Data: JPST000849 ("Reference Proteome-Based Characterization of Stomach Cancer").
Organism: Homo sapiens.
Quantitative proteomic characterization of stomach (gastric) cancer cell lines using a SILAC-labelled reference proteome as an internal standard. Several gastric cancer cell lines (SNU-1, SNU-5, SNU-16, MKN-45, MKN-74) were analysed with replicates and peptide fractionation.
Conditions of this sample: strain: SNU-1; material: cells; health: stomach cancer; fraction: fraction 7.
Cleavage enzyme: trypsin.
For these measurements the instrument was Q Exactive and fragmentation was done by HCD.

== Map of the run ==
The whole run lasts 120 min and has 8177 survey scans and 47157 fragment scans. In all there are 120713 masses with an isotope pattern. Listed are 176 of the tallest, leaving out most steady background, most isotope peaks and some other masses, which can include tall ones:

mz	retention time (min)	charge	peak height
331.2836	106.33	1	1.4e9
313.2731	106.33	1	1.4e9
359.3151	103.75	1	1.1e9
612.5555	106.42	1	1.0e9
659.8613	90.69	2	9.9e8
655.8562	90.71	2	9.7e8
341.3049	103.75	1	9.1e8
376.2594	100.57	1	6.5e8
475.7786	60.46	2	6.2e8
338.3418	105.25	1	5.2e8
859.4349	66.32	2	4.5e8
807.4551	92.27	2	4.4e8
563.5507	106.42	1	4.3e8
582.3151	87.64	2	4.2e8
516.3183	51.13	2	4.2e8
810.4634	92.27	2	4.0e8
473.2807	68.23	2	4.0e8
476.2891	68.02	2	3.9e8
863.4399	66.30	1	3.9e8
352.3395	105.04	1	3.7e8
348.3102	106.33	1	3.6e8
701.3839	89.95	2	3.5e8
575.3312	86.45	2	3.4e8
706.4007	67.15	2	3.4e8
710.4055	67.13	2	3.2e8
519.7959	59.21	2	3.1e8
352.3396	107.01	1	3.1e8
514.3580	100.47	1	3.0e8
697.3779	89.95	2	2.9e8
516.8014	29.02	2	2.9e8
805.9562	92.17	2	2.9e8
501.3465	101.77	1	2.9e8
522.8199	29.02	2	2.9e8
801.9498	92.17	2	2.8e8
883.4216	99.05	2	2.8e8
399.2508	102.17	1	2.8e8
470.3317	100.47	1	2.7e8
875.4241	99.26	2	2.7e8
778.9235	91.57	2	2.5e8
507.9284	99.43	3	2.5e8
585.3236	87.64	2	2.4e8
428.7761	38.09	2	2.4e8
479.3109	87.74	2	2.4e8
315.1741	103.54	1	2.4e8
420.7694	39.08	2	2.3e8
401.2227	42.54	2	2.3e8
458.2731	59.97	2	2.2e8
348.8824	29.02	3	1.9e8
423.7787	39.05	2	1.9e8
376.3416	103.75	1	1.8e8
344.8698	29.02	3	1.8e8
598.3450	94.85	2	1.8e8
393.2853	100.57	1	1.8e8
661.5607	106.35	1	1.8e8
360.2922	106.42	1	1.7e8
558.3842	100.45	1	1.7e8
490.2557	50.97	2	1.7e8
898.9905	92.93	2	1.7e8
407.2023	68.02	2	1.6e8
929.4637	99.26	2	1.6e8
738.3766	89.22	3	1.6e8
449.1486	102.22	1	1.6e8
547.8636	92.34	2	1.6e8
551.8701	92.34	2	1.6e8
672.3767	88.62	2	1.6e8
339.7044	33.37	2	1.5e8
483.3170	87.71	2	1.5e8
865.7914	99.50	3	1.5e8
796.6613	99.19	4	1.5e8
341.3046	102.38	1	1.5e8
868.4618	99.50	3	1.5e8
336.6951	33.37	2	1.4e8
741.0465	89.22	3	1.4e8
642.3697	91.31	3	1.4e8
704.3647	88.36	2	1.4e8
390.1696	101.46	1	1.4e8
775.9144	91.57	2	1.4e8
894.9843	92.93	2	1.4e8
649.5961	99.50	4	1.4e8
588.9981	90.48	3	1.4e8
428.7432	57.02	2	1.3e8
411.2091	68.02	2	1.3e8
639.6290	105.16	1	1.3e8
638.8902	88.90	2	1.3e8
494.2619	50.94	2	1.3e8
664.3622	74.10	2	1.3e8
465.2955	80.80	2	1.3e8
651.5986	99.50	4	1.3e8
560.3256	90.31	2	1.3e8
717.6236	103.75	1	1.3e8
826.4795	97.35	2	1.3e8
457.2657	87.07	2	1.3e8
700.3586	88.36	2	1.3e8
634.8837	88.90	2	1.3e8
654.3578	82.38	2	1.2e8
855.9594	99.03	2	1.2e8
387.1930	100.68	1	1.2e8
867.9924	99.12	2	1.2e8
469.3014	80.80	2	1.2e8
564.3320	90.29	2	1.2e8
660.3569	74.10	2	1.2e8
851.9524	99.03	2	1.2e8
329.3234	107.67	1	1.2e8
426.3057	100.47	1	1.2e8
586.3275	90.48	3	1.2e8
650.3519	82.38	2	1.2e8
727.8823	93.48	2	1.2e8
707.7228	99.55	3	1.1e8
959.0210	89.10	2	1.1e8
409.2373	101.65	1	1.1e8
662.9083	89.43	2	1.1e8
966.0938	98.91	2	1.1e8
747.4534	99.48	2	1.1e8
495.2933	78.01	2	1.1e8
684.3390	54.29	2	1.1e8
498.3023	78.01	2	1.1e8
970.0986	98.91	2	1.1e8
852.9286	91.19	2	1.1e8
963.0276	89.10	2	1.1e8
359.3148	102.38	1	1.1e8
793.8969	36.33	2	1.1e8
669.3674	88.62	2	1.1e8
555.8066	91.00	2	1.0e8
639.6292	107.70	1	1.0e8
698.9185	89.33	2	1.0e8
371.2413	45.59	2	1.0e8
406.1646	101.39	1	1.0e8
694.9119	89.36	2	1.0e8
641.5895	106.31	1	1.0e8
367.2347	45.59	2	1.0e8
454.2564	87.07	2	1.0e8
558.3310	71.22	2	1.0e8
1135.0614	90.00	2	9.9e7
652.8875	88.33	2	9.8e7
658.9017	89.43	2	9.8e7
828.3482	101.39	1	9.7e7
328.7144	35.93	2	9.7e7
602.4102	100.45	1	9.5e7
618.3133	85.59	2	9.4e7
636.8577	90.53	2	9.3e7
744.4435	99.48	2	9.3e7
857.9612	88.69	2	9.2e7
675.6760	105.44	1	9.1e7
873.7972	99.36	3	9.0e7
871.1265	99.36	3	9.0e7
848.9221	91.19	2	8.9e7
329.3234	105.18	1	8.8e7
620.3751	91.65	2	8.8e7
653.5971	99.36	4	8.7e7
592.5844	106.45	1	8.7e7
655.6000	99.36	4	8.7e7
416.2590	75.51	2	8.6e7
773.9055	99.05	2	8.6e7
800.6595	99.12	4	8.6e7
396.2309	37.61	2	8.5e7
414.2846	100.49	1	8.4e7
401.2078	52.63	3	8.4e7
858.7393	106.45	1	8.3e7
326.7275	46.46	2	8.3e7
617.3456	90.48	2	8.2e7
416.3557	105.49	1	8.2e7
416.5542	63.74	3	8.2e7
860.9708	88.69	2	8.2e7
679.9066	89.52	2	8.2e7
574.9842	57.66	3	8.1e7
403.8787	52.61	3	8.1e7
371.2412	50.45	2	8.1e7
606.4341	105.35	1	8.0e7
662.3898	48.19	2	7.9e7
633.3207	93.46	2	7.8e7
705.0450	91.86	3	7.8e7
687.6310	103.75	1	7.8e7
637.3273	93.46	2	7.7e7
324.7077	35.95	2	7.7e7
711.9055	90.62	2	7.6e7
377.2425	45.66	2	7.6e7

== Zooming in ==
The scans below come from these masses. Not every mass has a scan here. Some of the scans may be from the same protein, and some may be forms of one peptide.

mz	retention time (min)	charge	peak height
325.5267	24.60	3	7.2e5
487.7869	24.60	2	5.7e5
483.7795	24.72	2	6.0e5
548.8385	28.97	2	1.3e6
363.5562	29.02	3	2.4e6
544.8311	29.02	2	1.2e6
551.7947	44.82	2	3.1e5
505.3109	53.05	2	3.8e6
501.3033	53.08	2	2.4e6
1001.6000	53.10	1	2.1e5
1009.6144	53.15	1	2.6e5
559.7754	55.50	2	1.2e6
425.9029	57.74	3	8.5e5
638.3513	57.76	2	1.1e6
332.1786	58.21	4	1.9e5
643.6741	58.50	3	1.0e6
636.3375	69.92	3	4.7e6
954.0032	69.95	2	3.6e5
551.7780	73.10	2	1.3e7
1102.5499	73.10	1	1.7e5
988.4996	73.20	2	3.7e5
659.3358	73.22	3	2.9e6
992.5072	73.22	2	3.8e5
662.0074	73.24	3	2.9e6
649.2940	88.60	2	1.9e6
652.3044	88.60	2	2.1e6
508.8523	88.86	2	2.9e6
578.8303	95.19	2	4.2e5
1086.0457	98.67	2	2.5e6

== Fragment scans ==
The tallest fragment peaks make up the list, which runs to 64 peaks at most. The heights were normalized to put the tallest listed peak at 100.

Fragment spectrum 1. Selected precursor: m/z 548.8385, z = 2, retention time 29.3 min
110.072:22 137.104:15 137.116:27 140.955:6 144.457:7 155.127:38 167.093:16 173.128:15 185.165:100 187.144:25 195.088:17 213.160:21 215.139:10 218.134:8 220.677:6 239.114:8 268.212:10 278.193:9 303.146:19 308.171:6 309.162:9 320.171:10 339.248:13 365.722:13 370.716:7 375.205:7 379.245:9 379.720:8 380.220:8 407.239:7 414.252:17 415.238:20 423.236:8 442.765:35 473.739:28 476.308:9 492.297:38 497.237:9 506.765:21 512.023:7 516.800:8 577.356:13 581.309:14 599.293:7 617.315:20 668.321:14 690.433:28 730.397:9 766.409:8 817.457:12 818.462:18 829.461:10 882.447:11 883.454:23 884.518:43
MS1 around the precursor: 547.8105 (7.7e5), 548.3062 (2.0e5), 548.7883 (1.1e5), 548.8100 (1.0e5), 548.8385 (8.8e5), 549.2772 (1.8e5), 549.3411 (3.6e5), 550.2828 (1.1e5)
Rank 1: IVGHLTHALK[Label:13C(6)15N(2)]
Probability: 99%
Source protein: Acetyl-CoA acetyltransferase, mitochondrial (ACAT1, P24752)
Annotated peaks:
155.13 y(1)
268.21 y(2)
339.25 y(3)
476.31 y(4)
577.36 y(5)
690.43 y(6)
414.25 y(7)^2
884.52 y(8)
442.77 y(8)^2
492.30 y(9)^2
213.16 b(2)
407.24 b(4)
379.72 b(7)^2
829.46 b(8)
415.24 b(8)^2
137.12 y(1)-H2O
370.72 b(7)-H2O^2
185.17 a(2)
379.25 a(4)
167.09 internal-GH-CO
187.14 internal-LT-CO
195.09 internal-GH
215.14 internal-LT
239.11 internal-TH
308.17 internal-GHL
423.24 internal-LTHA
110.07 Imm-H

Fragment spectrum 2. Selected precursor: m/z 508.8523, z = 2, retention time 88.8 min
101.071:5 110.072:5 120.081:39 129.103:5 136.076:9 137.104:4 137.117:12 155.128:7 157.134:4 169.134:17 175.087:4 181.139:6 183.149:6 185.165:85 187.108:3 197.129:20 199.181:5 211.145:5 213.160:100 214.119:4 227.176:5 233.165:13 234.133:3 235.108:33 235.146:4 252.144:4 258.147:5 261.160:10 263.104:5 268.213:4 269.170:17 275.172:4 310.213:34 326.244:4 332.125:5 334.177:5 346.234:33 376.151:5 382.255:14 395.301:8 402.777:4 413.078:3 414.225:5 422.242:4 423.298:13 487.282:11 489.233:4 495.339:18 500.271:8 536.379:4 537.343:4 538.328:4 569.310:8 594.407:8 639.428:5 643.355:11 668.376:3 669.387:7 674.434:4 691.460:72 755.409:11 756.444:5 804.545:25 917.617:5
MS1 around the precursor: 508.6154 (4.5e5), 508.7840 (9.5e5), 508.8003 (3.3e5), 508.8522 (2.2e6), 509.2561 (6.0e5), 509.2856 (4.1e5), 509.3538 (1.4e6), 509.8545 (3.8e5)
Rank 1: VLLPVLLNK[Label:13C(6)15N(2)]
Probability: 99%
Source protein: Syntaxin-binding protein 3 (STXBP3, O00186)
Annotated peaks:
155.13 y(1)
269.17 y(2)
382.26 y(3)
495.34 y(4)
594.41 y(5)
691.46 y(6)
346.23 y(6)^2
804.55 y(7)
402.78 y(7)^2
213.16 b(2)
326.24 b(3)
423.30 b(4)
137.12 y(1)-H2O
252.14 y(2)-NH3
674.43 y(6)-NH3
185.17 a(2)
395.30 a(4)
169.13 internal-PV-CO
183.15 internal-LP-CO
197.13 internal-PV
199.18 internal-LL-CO
211.15 internal-LP
227.18 internal-LL
310.21 internal-LPV
537.34 internal-PVLLN

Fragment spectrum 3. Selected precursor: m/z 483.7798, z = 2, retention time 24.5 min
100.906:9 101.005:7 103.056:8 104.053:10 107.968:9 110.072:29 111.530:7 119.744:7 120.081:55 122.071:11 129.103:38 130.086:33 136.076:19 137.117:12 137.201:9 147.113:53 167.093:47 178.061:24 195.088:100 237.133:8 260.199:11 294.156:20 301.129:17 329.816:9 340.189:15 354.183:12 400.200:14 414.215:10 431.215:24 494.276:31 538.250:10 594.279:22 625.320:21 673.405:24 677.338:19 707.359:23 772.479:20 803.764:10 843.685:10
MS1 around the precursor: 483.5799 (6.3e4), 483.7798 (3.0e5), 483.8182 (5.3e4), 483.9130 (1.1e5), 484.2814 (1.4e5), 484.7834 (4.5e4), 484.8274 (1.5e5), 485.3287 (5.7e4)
Rank 1: GHVHYLIK
Probability: 99%
Source protein: Chromodomain-helicase-DNA-binding protein 4 (CHD4, Q14839)
Annotated peaks:
147.11 y(1)
260.20 y(2)
673.41 y(5)
772.48 y(6)
195.09 b(2)
294.16 b(3)
431.22 b(4)
594.28 b(5)
707.36 b(6)
354.18 b(6)^2
129.10 y(1)-H2O
130.09 y(1)-NH3
167.09 a(2)
237.13 internal-HV
301.13 internal-HY
400.20 internal-VHY
414.22 internal-HYL
110.07 Imm-H
136.08 Imm-Y

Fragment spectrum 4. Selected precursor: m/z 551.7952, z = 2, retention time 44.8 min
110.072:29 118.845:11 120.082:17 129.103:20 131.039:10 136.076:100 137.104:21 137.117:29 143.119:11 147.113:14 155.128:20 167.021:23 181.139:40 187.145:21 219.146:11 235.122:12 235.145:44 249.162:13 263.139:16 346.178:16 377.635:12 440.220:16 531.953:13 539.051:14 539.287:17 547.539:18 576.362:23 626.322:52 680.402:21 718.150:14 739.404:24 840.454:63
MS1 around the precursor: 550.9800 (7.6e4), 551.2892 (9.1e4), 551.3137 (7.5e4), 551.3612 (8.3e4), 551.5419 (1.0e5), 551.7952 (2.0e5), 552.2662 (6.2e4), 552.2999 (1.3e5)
Rank 1: VYTLSVSGDR[Label:13C(6)]
Probability: 99%
Source protein: Mitotic checkpoint protein BUB3 (BUB3, O43684)
Annotated peaks:
181.14 y(1)
440.22 y(4)
539.29 y(5)
626.32 y(6)
739.40 y(7)
840.45 y(8)
263.14 b(2)
346.18 b(3)-H2O
235.15 a(2)
136.08 Imm-Y

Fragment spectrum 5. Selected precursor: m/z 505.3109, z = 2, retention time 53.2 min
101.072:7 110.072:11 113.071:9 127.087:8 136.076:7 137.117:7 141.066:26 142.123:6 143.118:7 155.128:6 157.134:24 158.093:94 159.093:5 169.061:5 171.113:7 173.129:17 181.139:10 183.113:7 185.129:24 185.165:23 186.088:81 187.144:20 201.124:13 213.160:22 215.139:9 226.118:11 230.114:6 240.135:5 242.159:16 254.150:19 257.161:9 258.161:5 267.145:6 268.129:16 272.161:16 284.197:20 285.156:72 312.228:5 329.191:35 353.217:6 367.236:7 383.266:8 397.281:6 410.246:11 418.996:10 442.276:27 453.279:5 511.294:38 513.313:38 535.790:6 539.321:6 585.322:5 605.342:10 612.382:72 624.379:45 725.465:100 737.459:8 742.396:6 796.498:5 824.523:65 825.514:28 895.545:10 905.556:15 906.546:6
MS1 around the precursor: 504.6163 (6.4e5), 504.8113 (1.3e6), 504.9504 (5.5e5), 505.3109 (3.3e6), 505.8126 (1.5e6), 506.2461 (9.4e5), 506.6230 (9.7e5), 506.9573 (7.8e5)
Rank 1: NAVIVALSSK[Label:13C(6)15N(2)]
Probability: 99%
Source protein: Ubiquitin-conjugating enzyme E2 K (UBE2K, P61086)
Annotated peaks:
155.13 y(1)
242.16 y(2)
329.19 y(3)
442.28 y(4)
513.31 y(5)
257.16 y(5)^2
612.38 y(6)
725.47 y(7)
186.09 b(2)
285.16 b(3)
137.12 y(1)-H2O
169.06 b(2)-NH3
267.15 b(3)-H2O
268.13 b(3)-NH3
158.09 a(2)
143.12 internal-AV-CO
157.13 internal-AL-CO
171.11 internal-AV
173.13 internal-LS-CO
183.11 internal-LS-H2O
185.13 internal-AL
185.17 internal-VI-CO
201.12 internal-LS
213.16 internal-VI
254.15 internal-ALS-H2O
272.16 internal-ALS
284.20 internal-AVI
312.23 internal-VIV
383.27 internal-AVIV
397.28 internal-IVAL

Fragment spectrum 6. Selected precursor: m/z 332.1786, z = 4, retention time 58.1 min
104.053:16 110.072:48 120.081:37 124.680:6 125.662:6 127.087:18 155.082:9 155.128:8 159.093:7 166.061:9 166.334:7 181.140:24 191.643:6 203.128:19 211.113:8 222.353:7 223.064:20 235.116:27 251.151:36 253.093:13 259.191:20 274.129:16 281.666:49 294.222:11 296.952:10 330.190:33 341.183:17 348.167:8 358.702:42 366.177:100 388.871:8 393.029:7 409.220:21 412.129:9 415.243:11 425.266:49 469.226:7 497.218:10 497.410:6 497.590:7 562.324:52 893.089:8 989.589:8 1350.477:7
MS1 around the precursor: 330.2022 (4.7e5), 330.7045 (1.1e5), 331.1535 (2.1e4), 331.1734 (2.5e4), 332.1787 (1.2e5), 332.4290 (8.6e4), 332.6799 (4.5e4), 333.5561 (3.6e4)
Rank 1: LHDMLGPHMLR[Label:13C(6)]
Probability: 99%
Source protein: Chromodomain-helicase-DNA-binding protein 4 (CHD4, Q14839)
Annotated peaks:
181.14 y(1)
294.22 y(2)
425.27 y(3)
562.32 y(4)
281.67 y(4)^2
330.19 y(5)^2
358.70 y(6)^2
415.24 y(7)^2
251.15 b(2)
366.18 b(3)
497.22 b(4)
348.17 b(3)-H2O
469.23 a(4)
127.09 internal-GP-CO
155.08 internal-GP
253.09 internal-HD
104.05 Imm-M
110.07 Imm-H

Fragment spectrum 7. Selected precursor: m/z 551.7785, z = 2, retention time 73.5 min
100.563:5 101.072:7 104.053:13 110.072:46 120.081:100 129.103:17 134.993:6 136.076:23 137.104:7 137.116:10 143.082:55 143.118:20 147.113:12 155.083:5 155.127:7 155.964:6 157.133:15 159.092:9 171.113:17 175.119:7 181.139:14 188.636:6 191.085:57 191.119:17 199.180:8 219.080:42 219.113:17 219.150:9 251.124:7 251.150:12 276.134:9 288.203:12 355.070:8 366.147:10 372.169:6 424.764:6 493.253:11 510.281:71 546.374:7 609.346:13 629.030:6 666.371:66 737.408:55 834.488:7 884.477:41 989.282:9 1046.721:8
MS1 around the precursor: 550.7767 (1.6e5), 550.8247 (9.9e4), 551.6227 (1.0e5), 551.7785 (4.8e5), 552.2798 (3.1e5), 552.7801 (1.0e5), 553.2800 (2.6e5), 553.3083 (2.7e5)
Rank 1: SMFAGVPTMR[Label:13C(6)]
Probability: 99%
Source protein: Surfeit locus protein 4 (SURF4, O15260)
Annotated peaks:
181.14 y(1)
510.28 y(4)
609.35 y(5)
666.37 y(6)
737.41 y(7)
884.48 y(8)
219.08 b(2)
366.15 b(3)
493.25 y(4)-NH3
191.09 a(2)
191.12 internal-FA-CO
219.11 internal-FA
276.13 internal-FAG
104.05 Imm-M
120.08 Imm-F

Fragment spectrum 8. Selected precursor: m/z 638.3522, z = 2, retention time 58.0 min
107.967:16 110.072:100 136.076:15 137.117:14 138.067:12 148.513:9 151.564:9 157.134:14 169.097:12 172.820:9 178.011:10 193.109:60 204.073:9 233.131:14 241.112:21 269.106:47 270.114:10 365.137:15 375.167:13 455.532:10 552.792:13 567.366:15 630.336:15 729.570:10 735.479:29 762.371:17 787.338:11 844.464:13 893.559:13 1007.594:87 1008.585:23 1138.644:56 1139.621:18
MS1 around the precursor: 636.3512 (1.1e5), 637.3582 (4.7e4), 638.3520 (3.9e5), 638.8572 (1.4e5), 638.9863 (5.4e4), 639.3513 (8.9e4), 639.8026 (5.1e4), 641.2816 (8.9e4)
Rank 1: HMNSAGVLATLR[Label:13C(6)]
Probability: 75%
Source protein: 3'(2'),5'-bisphosphate nucleotidase 1 (BPNT1, O95861), if the peptide is right
Annotated peaks:
735.48 y(7)
893.56 y(9)
1007.59 y(10)
1138.64 y(11)
269.11 b(2)
365.14 b(3)-H2O
241.11 a(2)
110.07 Imm-H

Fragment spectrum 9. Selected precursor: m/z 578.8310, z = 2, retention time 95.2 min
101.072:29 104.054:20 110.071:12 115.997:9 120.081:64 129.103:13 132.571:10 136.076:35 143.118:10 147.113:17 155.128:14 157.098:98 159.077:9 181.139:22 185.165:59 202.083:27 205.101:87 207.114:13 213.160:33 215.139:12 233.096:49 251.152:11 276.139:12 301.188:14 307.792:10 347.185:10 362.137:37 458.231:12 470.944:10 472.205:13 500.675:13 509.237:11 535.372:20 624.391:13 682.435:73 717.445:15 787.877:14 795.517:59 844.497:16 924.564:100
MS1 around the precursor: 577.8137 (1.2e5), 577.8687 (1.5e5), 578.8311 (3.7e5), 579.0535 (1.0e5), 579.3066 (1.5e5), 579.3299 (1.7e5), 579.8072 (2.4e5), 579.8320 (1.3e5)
Rank 1: TMEIFQLLR[Label:13C(6)]
Probability: 99%
Source protein: Mediator of RNA polymerase II transcription subunit 30 (MED30, Q96HR3)
Annotated peaks:
181.14 y(1)
535.37 y(4)
682.44 y(5)
795.52 y(6)
924.56 y(7)
233.10 b(2)
362.14 b(3)
205.10 a(2)
101.07 Imm-Q
104.05 Imm-M
120.08 Imm-F

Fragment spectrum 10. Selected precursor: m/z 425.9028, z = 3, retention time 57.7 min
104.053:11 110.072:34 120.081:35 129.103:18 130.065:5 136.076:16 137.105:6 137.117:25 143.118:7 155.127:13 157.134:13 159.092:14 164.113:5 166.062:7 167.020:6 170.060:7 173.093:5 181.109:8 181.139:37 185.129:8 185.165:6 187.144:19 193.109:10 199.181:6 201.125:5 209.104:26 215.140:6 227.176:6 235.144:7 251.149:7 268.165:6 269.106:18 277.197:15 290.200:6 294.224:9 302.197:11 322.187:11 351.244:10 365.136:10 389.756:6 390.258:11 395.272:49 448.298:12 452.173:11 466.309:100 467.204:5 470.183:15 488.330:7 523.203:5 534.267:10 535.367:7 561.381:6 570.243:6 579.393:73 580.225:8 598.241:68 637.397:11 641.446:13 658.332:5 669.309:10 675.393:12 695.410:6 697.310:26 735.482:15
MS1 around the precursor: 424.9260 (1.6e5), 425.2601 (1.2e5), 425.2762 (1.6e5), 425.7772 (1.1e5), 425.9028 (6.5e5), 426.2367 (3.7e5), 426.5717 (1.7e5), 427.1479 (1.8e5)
Rank 1: HMNSAGVLATLR[Label:13C(6)]
Probability: 99%
Source protein: 3'(2'),5'-bisphosphate nucleotidase 1 (BPNT1, O95861)
Annotated peaks:
181.14 y(1)
294.22 y(2)
395.27 y(3)
466.31 y(4)
579.39 y(5)
290.20 y(5)^2
735.48 y(7)
269.11 b(2)
470.18 b(4)
598.24 b(6)
697.31 b(7)
164.11 y(1)-NH3
277.20 y(2)-NH3
448.30 y(4)-H2O
561.38 y(5)-H2O
365.14 b(3)-H2O
452.17 b(4)-H2O
580.23 b(6)-H2O
570.24 a(6)
157.13 internal-LA-CO
173.09 internal-AT
185.13 internal-LA
187.14 internal-TL-CO
215.14 internal-TL
104.05 Imm-M
110.07 Imm-H

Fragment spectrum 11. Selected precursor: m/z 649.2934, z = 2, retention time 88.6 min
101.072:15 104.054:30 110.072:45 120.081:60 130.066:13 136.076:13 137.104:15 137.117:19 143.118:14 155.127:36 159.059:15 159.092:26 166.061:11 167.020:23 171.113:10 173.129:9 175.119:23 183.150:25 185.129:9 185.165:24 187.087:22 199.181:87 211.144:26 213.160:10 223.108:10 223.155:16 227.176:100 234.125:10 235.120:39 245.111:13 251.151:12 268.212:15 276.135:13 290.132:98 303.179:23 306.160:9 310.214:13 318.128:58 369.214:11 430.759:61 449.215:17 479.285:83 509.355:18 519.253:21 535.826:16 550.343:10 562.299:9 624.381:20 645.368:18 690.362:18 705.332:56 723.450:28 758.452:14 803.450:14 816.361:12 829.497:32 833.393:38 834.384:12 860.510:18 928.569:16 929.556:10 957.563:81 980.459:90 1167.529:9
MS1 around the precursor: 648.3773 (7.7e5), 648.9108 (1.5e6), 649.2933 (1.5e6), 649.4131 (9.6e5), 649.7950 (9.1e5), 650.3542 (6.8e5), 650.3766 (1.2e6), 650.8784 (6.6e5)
Rank 1: MWFQWSEQR
Probability: 99%
Source protein: Surfeit locus protein 4 (SURF4, O15260)
Annotated peaks:
175.12 y(1)
303.18 y(2)
519.25 y(4)
705.33 y(5)
833.39 y(6)
980.46 y(7)
318.13 b(2)
816.36 y(6)-NH3
290.13 a(2)
101.07 Imm-Q
104.05 Imm-M
120.08 Imm-F
159.09 Imm-W

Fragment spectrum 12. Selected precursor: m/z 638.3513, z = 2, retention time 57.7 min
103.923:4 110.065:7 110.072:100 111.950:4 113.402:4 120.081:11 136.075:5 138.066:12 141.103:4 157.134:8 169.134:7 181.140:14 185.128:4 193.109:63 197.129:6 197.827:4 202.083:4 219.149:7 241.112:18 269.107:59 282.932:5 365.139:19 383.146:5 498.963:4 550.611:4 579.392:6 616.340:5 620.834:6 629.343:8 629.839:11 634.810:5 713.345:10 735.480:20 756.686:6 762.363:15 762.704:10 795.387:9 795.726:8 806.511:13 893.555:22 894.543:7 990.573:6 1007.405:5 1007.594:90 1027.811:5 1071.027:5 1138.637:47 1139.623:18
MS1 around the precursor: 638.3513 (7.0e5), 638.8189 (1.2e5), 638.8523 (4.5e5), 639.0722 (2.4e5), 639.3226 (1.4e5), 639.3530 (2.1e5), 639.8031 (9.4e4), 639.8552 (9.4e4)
Same neutral mass as scan 10, at another charge and at about the same time. Shared peaks include scan 10's b(2), y(1), y(5) and y(7).
Rank 1: HMNSAGVLATLR[Label:13C(6)]
Probability: 99%
Source protein: 3'(2'),5'-bisphosphate nucleotidase 1 (BPNT1, O95861)
Annotated peaks:
181.14 y(1)
579.39 y(5)
735.48 y(7)
806.51 y(8)
893.56 y(9)
1007.59 y(10)
1138.64 y(11)
269.11 b(2)
383.15 b(3)
990.57 y(10)-NH3
365.14 b(3)-H2O
241.11 a(2)
629.34 precursor-H2O^2
629.84 precursor-NH3^2
157.13 internal-LA-CO
185.13 internal-LA
202.08 internal-NS
110.07 Imm-H

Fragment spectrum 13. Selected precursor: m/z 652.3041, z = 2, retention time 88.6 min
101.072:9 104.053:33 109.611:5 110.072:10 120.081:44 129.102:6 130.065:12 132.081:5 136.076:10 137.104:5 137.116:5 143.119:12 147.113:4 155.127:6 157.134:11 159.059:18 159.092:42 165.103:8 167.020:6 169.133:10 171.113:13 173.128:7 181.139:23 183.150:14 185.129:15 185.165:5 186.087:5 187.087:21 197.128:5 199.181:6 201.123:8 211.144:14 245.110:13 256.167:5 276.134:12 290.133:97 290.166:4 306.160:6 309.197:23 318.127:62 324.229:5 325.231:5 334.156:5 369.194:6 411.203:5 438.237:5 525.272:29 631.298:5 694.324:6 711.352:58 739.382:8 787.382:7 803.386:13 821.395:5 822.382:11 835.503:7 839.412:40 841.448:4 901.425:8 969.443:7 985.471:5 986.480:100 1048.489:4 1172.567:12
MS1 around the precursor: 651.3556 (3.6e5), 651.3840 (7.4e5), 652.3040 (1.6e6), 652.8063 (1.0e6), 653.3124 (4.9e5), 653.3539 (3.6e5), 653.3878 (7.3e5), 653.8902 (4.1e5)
Compared with scan 11, this peptide measures about 6.02 Da heavier. Shared peaks include that scan's b(2). Moved by the same mass: that scan's y(1) to 181.14, y(2) to 309.20, y(4) to 525.27, y(5) to 711.35, y(6) to 839.41.
Rank 1: MWFQWSEQR[Label:13C(6)]
Probability: 99%
Source protein: Surfeit locus protein 4 (SURF4, O15260)
Annotated peaks:
181.14 y(1)
309.20 y(2)
438.24 y(3)
525.27 y(4)
711.35 y(5)
839.41 y(6)
986.48 y(7)
1172.57 y(8)
318.13 b(2)
694.32 y(5)-NH3
821.40 y(6)-H2O
822.38 y(6)-NH3
411.20 y(6)-H2O^2
290.13 a(2)
276.13 internal-FQ
306.16 internal-WF-CO
334.16 internal-WF
101.07 Imm-Q
104.05 Imm-M
120.08 Imm-F
159.09 Imm-W

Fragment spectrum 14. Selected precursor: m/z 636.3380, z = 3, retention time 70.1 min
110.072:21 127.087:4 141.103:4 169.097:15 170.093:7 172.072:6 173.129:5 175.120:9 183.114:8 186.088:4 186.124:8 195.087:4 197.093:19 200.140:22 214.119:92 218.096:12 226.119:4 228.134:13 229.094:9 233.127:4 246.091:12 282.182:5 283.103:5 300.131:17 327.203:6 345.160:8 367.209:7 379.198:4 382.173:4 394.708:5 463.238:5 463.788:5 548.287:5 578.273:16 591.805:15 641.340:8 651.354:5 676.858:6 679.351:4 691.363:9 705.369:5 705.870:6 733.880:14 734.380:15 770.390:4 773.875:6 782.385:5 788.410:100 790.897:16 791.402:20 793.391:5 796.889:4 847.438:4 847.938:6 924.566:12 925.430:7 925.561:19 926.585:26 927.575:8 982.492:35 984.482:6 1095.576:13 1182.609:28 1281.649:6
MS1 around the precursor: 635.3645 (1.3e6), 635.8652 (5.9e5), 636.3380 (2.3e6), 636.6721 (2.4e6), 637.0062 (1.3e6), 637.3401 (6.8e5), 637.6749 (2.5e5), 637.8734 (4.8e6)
Rank 1: VNINGGAVSLGHPIGMSGAR
Probability: 99%
Source protein: Acetyl-CoA acetyltransferase, mitochondrial (ACAT1, P24752)
Annotated peaks:
175.12 y(1)
578.27 y(6)
691.36 y(7)
788.41 y(8)
394.71 y(8)^2
463.24 y(9)^2
982.49 y(10)
1095.58 y(11)
548.29 y(11)^2
1182.61 y(12)
591.81 y(12)^2
641.34 y(13)^2
676.86 y(14)^2
705.37 y(15)^2
733.88 y(16)^2
790.90 y(17)^2
847.44 y(18)^2
214.12 b(2)
327.20 b(3)
770.39 y(8)-H2O
782.39 y(17)-NH3^2
197.09 b(2)-NH3
186.12 a(2)
172.07 internal-NG
186.09 internal-GGA
195.09 internal-GH
200.14 internal-NI-CO
228.13 internal-NI
229.09 internal-NGG
300.13 internal-NGGA
110.07 Imm-H
705.87 y(15)^2 isotope
734.38 y(16)^2 isotope
791.40 y(17)^2 isotope
847.94 y(18)^2 isotope

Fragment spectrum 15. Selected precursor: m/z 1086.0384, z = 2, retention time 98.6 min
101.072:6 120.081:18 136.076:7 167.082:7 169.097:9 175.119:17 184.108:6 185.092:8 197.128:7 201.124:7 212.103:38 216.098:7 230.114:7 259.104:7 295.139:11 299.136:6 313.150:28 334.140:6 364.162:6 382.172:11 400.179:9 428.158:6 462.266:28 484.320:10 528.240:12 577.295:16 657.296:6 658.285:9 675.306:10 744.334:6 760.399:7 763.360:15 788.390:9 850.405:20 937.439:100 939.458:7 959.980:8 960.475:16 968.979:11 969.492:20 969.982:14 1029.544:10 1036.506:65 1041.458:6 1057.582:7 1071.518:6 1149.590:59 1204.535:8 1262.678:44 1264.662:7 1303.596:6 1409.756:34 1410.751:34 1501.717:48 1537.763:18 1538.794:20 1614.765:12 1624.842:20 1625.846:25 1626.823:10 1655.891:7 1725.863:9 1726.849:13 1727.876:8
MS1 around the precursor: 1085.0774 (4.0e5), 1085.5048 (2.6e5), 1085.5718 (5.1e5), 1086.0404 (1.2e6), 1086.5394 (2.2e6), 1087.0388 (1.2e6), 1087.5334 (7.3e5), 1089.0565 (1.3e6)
Rank 1: FSPNTSQFLLVSSWDTSVR
Probability: 98%
Source protein: Mitotic checkpoint protein BUB3 (BUB3, O43684)
Annotated peaks:
175.12 y(1)
462.27 y(4)
577.30 y(5)
850.41 y(7)
937.44 y(8)
1036.51 y(9)
1149.59 y(10)
1262.68 y(11)
1409.76 y(12)
1624.84 y(14)
1725.86 y(15)
968.98 y(17)^2
760.40 y(13)-H2O^2
959.98 y(17)-H2O^2
960.48 y(17)-NH3^2
744.33 b(7)-H2O
167.08 internal-SP-H2O
184.11 internal-PN-CO
185.09 internal-SP
212.10 internal-PN
216.10 internal-NT
295.14 internal-PNT-H2O
299.14 internal-SPN
313.15 internal-PNT
528.24 internal-PNTSQ
675.31 internal-PNTSQF
101.07 Imm-Q
120.08 Imm-F
1410.75 y(12) isotope
1625.85 y(14) isotope

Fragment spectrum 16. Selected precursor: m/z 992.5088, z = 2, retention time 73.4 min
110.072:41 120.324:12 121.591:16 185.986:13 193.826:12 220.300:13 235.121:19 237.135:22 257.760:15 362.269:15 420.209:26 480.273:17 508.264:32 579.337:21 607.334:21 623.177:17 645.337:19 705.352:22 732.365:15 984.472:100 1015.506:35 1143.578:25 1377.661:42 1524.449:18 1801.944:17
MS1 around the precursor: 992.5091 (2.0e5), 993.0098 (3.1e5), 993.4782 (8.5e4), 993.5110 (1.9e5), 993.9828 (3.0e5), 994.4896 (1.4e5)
Rank 1: LWAHVYAGAPVSSPEYTK[Label:13C(6)15N(2)]
Probability: 90%
Source protein: Ubiquitin-conjugating enzyme E2 K (UBE2K, P61086)
Annotated peaks:
645.34 y(5)
732.37 y(6)
1015.51 y(9)
1143.58 y(11)
1377.66 y(13)
508.26 b(4)
607.33 b(5)
480.27 a(4)
579.34 a(5)
110.07 Imm-H

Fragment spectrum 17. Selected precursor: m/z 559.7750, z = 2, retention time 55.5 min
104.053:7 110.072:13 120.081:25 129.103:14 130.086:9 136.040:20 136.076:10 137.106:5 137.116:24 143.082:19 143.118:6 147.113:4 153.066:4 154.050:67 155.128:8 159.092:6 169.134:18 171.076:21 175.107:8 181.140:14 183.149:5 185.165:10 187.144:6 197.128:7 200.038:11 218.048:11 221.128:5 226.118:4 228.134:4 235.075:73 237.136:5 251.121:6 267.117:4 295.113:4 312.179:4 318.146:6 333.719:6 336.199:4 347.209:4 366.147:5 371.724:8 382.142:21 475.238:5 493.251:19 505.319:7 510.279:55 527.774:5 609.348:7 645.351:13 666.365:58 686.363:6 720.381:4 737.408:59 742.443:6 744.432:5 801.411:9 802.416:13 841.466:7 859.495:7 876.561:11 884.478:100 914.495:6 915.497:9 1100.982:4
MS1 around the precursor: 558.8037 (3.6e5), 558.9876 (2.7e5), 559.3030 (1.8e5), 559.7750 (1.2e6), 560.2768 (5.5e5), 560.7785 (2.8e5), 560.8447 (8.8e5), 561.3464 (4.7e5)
Against scan 7, this peptide measures about 15.99 Da heavier. Recurring here: that scan's y(1), y(4), y(5), y(6), y(7) and y(8). Moved by the same mass: that scan's b(2) to 235.08, b(3) to 382.14.
Rank 1: SM[Oxidation]FAGVPTMR[Label:13C(6)]
Probability: 99%
Source protein: Surfeit locus protein 4 (SURF4, O15260)
Annotated peaks:
181.14 y(1)
312.18 y(2)
510.28 y(4)
609.35 y(5)
666.37 y(6)
737.41 y(7)
884.48 y(8)
235.08 b(2)
382.14 b(3)
493.25 y(4)-NH3
720.38 y(7)-NH3
171.08 b(2)-CH4SO
318.15 b(3)-CH4SO
527.77 precursor-CH4SO^2
169.13 internal-VP-CO
197.13 internal-VP
228.13 internal-AGV
267.12 internal-M[Oxidation]F-CO
295.11 internal-M[Oxidation]F
366.15 internal-M[Oxidation]FA
104.05 Imm-M
120.08 Imm-F

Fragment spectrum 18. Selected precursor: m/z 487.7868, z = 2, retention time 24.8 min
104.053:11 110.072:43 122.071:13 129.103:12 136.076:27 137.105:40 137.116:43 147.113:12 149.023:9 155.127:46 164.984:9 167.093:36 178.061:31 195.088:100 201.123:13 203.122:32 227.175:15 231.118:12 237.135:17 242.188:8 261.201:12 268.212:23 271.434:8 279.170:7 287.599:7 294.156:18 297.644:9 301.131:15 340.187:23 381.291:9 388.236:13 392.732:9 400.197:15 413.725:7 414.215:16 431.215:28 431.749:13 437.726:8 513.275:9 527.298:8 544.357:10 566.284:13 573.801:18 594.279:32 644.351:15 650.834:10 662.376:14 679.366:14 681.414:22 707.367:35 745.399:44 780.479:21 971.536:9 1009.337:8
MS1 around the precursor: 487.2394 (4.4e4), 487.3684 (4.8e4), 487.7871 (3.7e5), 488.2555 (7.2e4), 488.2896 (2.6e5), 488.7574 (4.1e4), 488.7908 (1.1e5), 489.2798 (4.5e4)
Relative to scan 3, this peptide measures about 8.01 Da heavier. Recurring here: scan 3's b(2), b(3), b(4), b(5) and b(6). Moved by the same mass: that scan's y(1) to 155.13, y(2) to 268.21, y(5) to 681.41, y(6) to 780.48.
Rank 1: GHVHYLIK[Label:13C(6)15N(2)]
Probability: 99%
Source protein: Chromodomain-helicase-DNA-binding protein 4 (CHD4, Q14839)
Annotated peaks:
155.13 y(1)
268.21 y(2)
381.29 y(3)
544.36 y(4)
681.41 y(5)
780.48 y(6)
195.09 b(2)
294.16 b(3)
431.22 b(4)
594.28 b(5)
297.64 b(5)^2
707.37 b(6)
137.12 y(1)-H2O
167.09 a(2)
566.28 a(5)
679.37 a(6)
227.18 internal-LI
237.14 internal-HV
301.13 internal-HY
400.20 internal-VHY
414.22 internal-HYL
527.30 internal-HYLI
110.07 Imm-H
136.08 Imm-Y

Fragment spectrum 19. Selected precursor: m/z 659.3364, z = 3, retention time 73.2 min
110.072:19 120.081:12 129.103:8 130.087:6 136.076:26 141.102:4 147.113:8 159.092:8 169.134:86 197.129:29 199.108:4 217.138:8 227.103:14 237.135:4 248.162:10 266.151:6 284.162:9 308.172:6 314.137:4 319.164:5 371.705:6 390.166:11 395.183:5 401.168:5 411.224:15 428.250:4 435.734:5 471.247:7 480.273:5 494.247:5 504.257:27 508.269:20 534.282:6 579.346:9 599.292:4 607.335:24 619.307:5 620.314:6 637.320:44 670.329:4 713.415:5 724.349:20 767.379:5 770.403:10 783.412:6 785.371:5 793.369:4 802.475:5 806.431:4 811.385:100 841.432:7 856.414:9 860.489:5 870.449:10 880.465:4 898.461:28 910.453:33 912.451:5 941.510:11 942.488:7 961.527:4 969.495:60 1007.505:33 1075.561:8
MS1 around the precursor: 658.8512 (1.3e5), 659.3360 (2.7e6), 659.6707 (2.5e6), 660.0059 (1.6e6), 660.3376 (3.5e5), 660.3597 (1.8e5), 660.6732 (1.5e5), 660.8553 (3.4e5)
Relative to scan 16, this peptide measures about 8.02 Da lighter. Shared peaks include scan 16's b(4) and b(5). Moved by the same mass: that scan's y(5) to 637.32, y(6) to 724.35, y(9) to 1007.51.
Rank 1: LWAHVYAGAPVSSPEYTK
Probability: 99%
Source protein: Ubiquitin-conjugating enzyme E2 K (UBE2K, P61086)
Annotated peaks:
147.11 y(1)
248.16 y(2)
411.22 y(3)
637.32 y(5)
319.16 y(5)^2
724.35 y(6)
811.39 y(7)
910.45 y(8)
1007.51 y(9)
504.26 y(9)^2
508.27 b(4)
607.34 b(5)
770.40 b(6)
841.43 b(7)
898.46 b(8)
969.50 b(9)
129.10 y(1)-H2O
130.09 y(1)-NH3
619.31 y(5)-H2O
793.37 y(7)-H2O
480.27 a(4)
169.13 internal-PV-CO
197.13 internal-PV
199.11 internal-PE-CO
227.10 internal-PE
237.14 internal-HV
266.15 internal-PVS-H2O
284.16 internal-PVS
308.17 internal-AHV
314.14 internal-SPE
390.17 internal-PEY
395.18 internal-WAH
401.17 internal-SSPE
110.07 Imm-H
136.08 Imm-Y
159.09 Imm-W

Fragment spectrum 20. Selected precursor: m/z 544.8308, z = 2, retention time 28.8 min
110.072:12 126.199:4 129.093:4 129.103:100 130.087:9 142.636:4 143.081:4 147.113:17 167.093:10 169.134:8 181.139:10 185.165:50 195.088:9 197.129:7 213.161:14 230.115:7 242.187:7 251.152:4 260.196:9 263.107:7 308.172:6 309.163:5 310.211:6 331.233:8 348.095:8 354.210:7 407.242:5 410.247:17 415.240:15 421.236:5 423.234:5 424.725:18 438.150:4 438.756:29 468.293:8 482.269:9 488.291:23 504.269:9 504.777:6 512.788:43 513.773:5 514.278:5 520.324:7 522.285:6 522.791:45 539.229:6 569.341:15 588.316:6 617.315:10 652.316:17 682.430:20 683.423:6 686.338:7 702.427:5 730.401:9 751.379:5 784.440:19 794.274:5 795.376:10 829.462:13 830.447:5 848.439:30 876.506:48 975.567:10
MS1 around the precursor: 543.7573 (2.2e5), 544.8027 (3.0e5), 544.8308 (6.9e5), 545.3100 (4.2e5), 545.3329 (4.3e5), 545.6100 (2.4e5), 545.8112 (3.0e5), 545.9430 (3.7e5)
Against scan 1, the neutral mass is about 8.02 Da lighter. Shared peaks include that scan's b(2), b(4), b(8) and b(8)^2. Shifted by that mass: that scan's y(1) to 147.11, y(2) to 260.20, y(3) to 331.23, y(4) to 468.29, y(5) to 569.34.
Rank 1: IVGHLTHALK
Probability: 99%
Source protein: Acetyl-CoA acetyltransferase, mitochondrial (ACAT1, P24752)
Annotated peaks:
147.11 y(1)
260.20 y(2)
331.23 y(3)
468.29 y(4)
569.34 y(5)
682.43 y(6)
410.25 y(7)^2
876.51 y(8)
438.76 y(8)^2
975.57 y(9)
488.29 y(9)^2
213.16 b(2)
407.24 b(4)
520.32 b(5)
829.46 b(8)
415.24 b(8)^2
129.10 y(1)-H2O
130.09 y(1)-NH3
185.17 a(2)
242.19 a(3)
308.17 internal-GHL
423.23 internal-LTHA
110.07 Imm-H

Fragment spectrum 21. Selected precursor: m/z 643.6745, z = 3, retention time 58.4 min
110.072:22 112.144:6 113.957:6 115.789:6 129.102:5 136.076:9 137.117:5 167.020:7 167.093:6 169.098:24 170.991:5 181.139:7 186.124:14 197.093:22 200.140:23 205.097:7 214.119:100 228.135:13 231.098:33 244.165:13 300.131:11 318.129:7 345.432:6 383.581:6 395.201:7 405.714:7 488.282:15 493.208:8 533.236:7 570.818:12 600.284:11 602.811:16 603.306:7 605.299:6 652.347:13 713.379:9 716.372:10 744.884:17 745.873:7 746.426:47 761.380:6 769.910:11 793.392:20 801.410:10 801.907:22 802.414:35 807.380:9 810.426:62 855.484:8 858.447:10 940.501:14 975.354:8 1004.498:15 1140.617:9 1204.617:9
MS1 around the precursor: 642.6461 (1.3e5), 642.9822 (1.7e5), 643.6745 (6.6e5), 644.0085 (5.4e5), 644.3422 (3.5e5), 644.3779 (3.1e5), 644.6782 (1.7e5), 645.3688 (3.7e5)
Relative to scan 14, the neutral mass is about 22.01 Da heavier. Shared peaks include that scan's b(2). Moved by the same mass, divided by the ion's charge: scan 14's y(6) to 600.28, y(7) to 713.38, y(8) to 810.43, y(8)^2 to 405.71, y(10) to 1004.50.
Rank 1: VNINGGAVSLGHPIGM[Oxidation]SGAR[Label:13C(6)]
Probability: 99%
Source protein: Acetyl-CoA acetyltransferase, mitochondrial (ACAT1, P24752)
Annotated peaks:
181.14 y(1)
600.28 y(6)
713.38 y(7)
810.43 y(8)
405.71 y(8)^2
1004.50 y(10)
1204.62 y(12)
602.81 y(12)^2
652.35 y(13)^2
716.37 y(15)^2
744.88 y(16)^2
801.91 y(17)^2
858.45 y(18)^2
214.12 b(2)
746.43 y(8)-CH4SO
793.39 y(8)-NH3
940.50 y(10)-CH4SO
1140.62 y(12)-CH4SO
769.91 y(17)-CH4SO^2
197.09 b(2)-NH3
186.12 a(2)
200.14 internal-NI-CO
228.14 internal-NI
300.13 internal-NGGA
395.20 internal-SLGH
110.07 Imm-H
802.41 y(17)^2 isotope

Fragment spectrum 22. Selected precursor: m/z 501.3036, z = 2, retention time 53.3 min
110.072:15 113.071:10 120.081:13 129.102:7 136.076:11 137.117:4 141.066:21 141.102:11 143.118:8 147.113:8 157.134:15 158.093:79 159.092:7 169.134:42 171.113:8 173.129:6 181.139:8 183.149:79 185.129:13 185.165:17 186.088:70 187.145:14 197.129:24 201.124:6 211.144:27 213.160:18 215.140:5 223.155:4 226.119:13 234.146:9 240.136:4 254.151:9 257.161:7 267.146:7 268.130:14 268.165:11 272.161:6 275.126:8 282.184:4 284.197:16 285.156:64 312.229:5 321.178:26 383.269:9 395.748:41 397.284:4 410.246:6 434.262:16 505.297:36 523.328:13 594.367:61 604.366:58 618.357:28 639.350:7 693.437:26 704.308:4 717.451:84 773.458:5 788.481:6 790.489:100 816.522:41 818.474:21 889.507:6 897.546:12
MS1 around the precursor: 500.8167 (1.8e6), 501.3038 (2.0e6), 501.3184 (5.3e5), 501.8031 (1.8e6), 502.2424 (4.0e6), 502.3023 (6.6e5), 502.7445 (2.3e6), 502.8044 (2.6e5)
Against scan 5, this peptide measures about 8.01 Da lighter. The peaks in common include that scan's b(2) and b(3). Shifted by that mass: scan 5's y(1) to 147.11, y(2) to 234.15, y(3) to 321.18, y(4) to 434.26, y(5) to 505.30.
Rank 1: NAVIVALSSK
Probability: 99%
Source protein: Ubiquitin-conjugating enzyme E2 K (UBE2K, P61086)
Annotated peaks:
147.11 y(1)
234.15 y(2)
321.18 y(3)
434.26 y(4)
505.30 y(5)
604.37 y(6)
717.45 y(7)
816.52 y(8)
186.09 b(2)
285.16 b(3)
129.10 y(1)-H2O
267.15 b(3)-H2O
268.13 b(3)-NH3
158.09 a(2)
257.16 a(3)
254.15 internal-ALS-H2O
272.16 internal-ALS
284.20 internal-AVI
312.23 internal-VIV
383.27 internal-AVIV
397.28 internal-IVAL

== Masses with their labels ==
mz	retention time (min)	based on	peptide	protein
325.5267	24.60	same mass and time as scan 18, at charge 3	GHVHYLIK[Label:13C(6)15N(2)]	CHD4
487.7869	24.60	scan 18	GHVHYLIK[Label:13C(6)15N(2)]	CHD4
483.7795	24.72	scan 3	GHVHYLIK	CHD4
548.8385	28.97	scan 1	IVGHLTHALK[Label:13C(6)15N(2)]	ACAT1
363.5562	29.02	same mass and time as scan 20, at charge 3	IVGHLTHALK	ACAT1
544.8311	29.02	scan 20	IVGHLTHALK	ACAT1
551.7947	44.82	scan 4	VYTLSVSGDR[Label:13C(6)]	BUB3
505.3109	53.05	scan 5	NAVIVALSSK[Label:13C(6)15N(2)]	UBE2K
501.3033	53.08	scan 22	NAVIVALSSK	UBE2K
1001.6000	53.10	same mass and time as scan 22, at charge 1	NAVIVALSSK	UBE2K
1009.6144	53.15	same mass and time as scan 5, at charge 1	NAVIVALSSK[Label:13C(6)15N(2)]	UBE2K
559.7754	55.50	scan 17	SM[Oxidation]FAGVPTMR[Label:13C(6)]	SURF4
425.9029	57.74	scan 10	HMNSAGVLATLR[Label:13C(6)]	BPNT1
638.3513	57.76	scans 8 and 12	HMNSAGVLATLR[Label:13C(6)]	BPNT1
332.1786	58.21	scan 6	LHDMLGPHMLR[Label:13C(6)]	CHD4
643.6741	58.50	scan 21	VNINGGAVSLGHPIGM[Oxidation]SGAR[Label:13C(6)]	ACAT1
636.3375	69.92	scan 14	VNINGGAVSLGHPIGMSGAR	ACAT1
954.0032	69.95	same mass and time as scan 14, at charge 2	VNINGGAVSLGHPIGMSGAR	ACAT1
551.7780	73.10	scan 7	SMFAGVPTMR[Label:13C(6)]	SURF4
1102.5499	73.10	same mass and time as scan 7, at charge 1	SMFAGVPTMR[Label:13C(6)]	SURF4
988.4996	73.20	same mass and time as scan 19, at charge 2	LWAHVYAGAPVSSPEYTK	UBE2K
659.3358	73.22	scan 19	LWAHVYAGAPVSSPEYTK	UBE2K
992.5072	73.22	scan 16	LWAHVYAGAPVSSPEYTK[Label:13C(6)15N(2)]	UBE2K
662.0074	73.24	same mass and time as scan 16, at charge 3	LWAHVYAGAPVSSPEYTK[Label:13C(6)15N(2)]	UBE2K
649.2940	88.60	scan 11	MWFQWSEQR	SURF4
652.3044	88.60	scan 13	MWFQWSEQR[Label:13C(6)]	SURF4
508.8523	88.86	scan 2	VLLPVLLNK[Label:13C(6)15N(2)]	STXBP3
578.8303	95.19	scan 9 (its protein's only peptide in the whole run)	TMEIFQLLR[Label:13C(6)]	MED30 (rests on one peptide)
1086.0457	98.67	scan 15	FSPNTSQFLLVSSWDTSVR	BUB3

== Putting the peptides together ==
- Scans 1, 14, 20 and 21: 2 peptides of Acetyl-CoA acetyltransferase, mitochondrial (ACAT1, P24752). These scans cover residues 374-403 of its 427 residues.
- Scans 3, 6 and 18: 2 peptides of Chromodomain-helicase-DNA-binding protein 4 (CHD4, Q14839). These scans cover residues 636-643 and 946-956 of its 1912 residues.
- Scans 4 and 15: 2 peptides of Mitotic checkpoint protein BUB3 (BUB3, O43684). These scans cover residues 22-40 and 140-149 of its 328 residues.
- Scans 5, 16, 19 and 22: 2 peptides of Ubiquitin-conjugating enzyme E2 K (UBE2K, P61086). These scans cover residues 147-164 and 177-186 of its 200 residues.
- Scans 7, 11, 13 and 17: 2 peptides of Surfeit locus protein 4 (SURF4, O15260). These scans cover residues 44-52 and 140-149 of its 269 residues.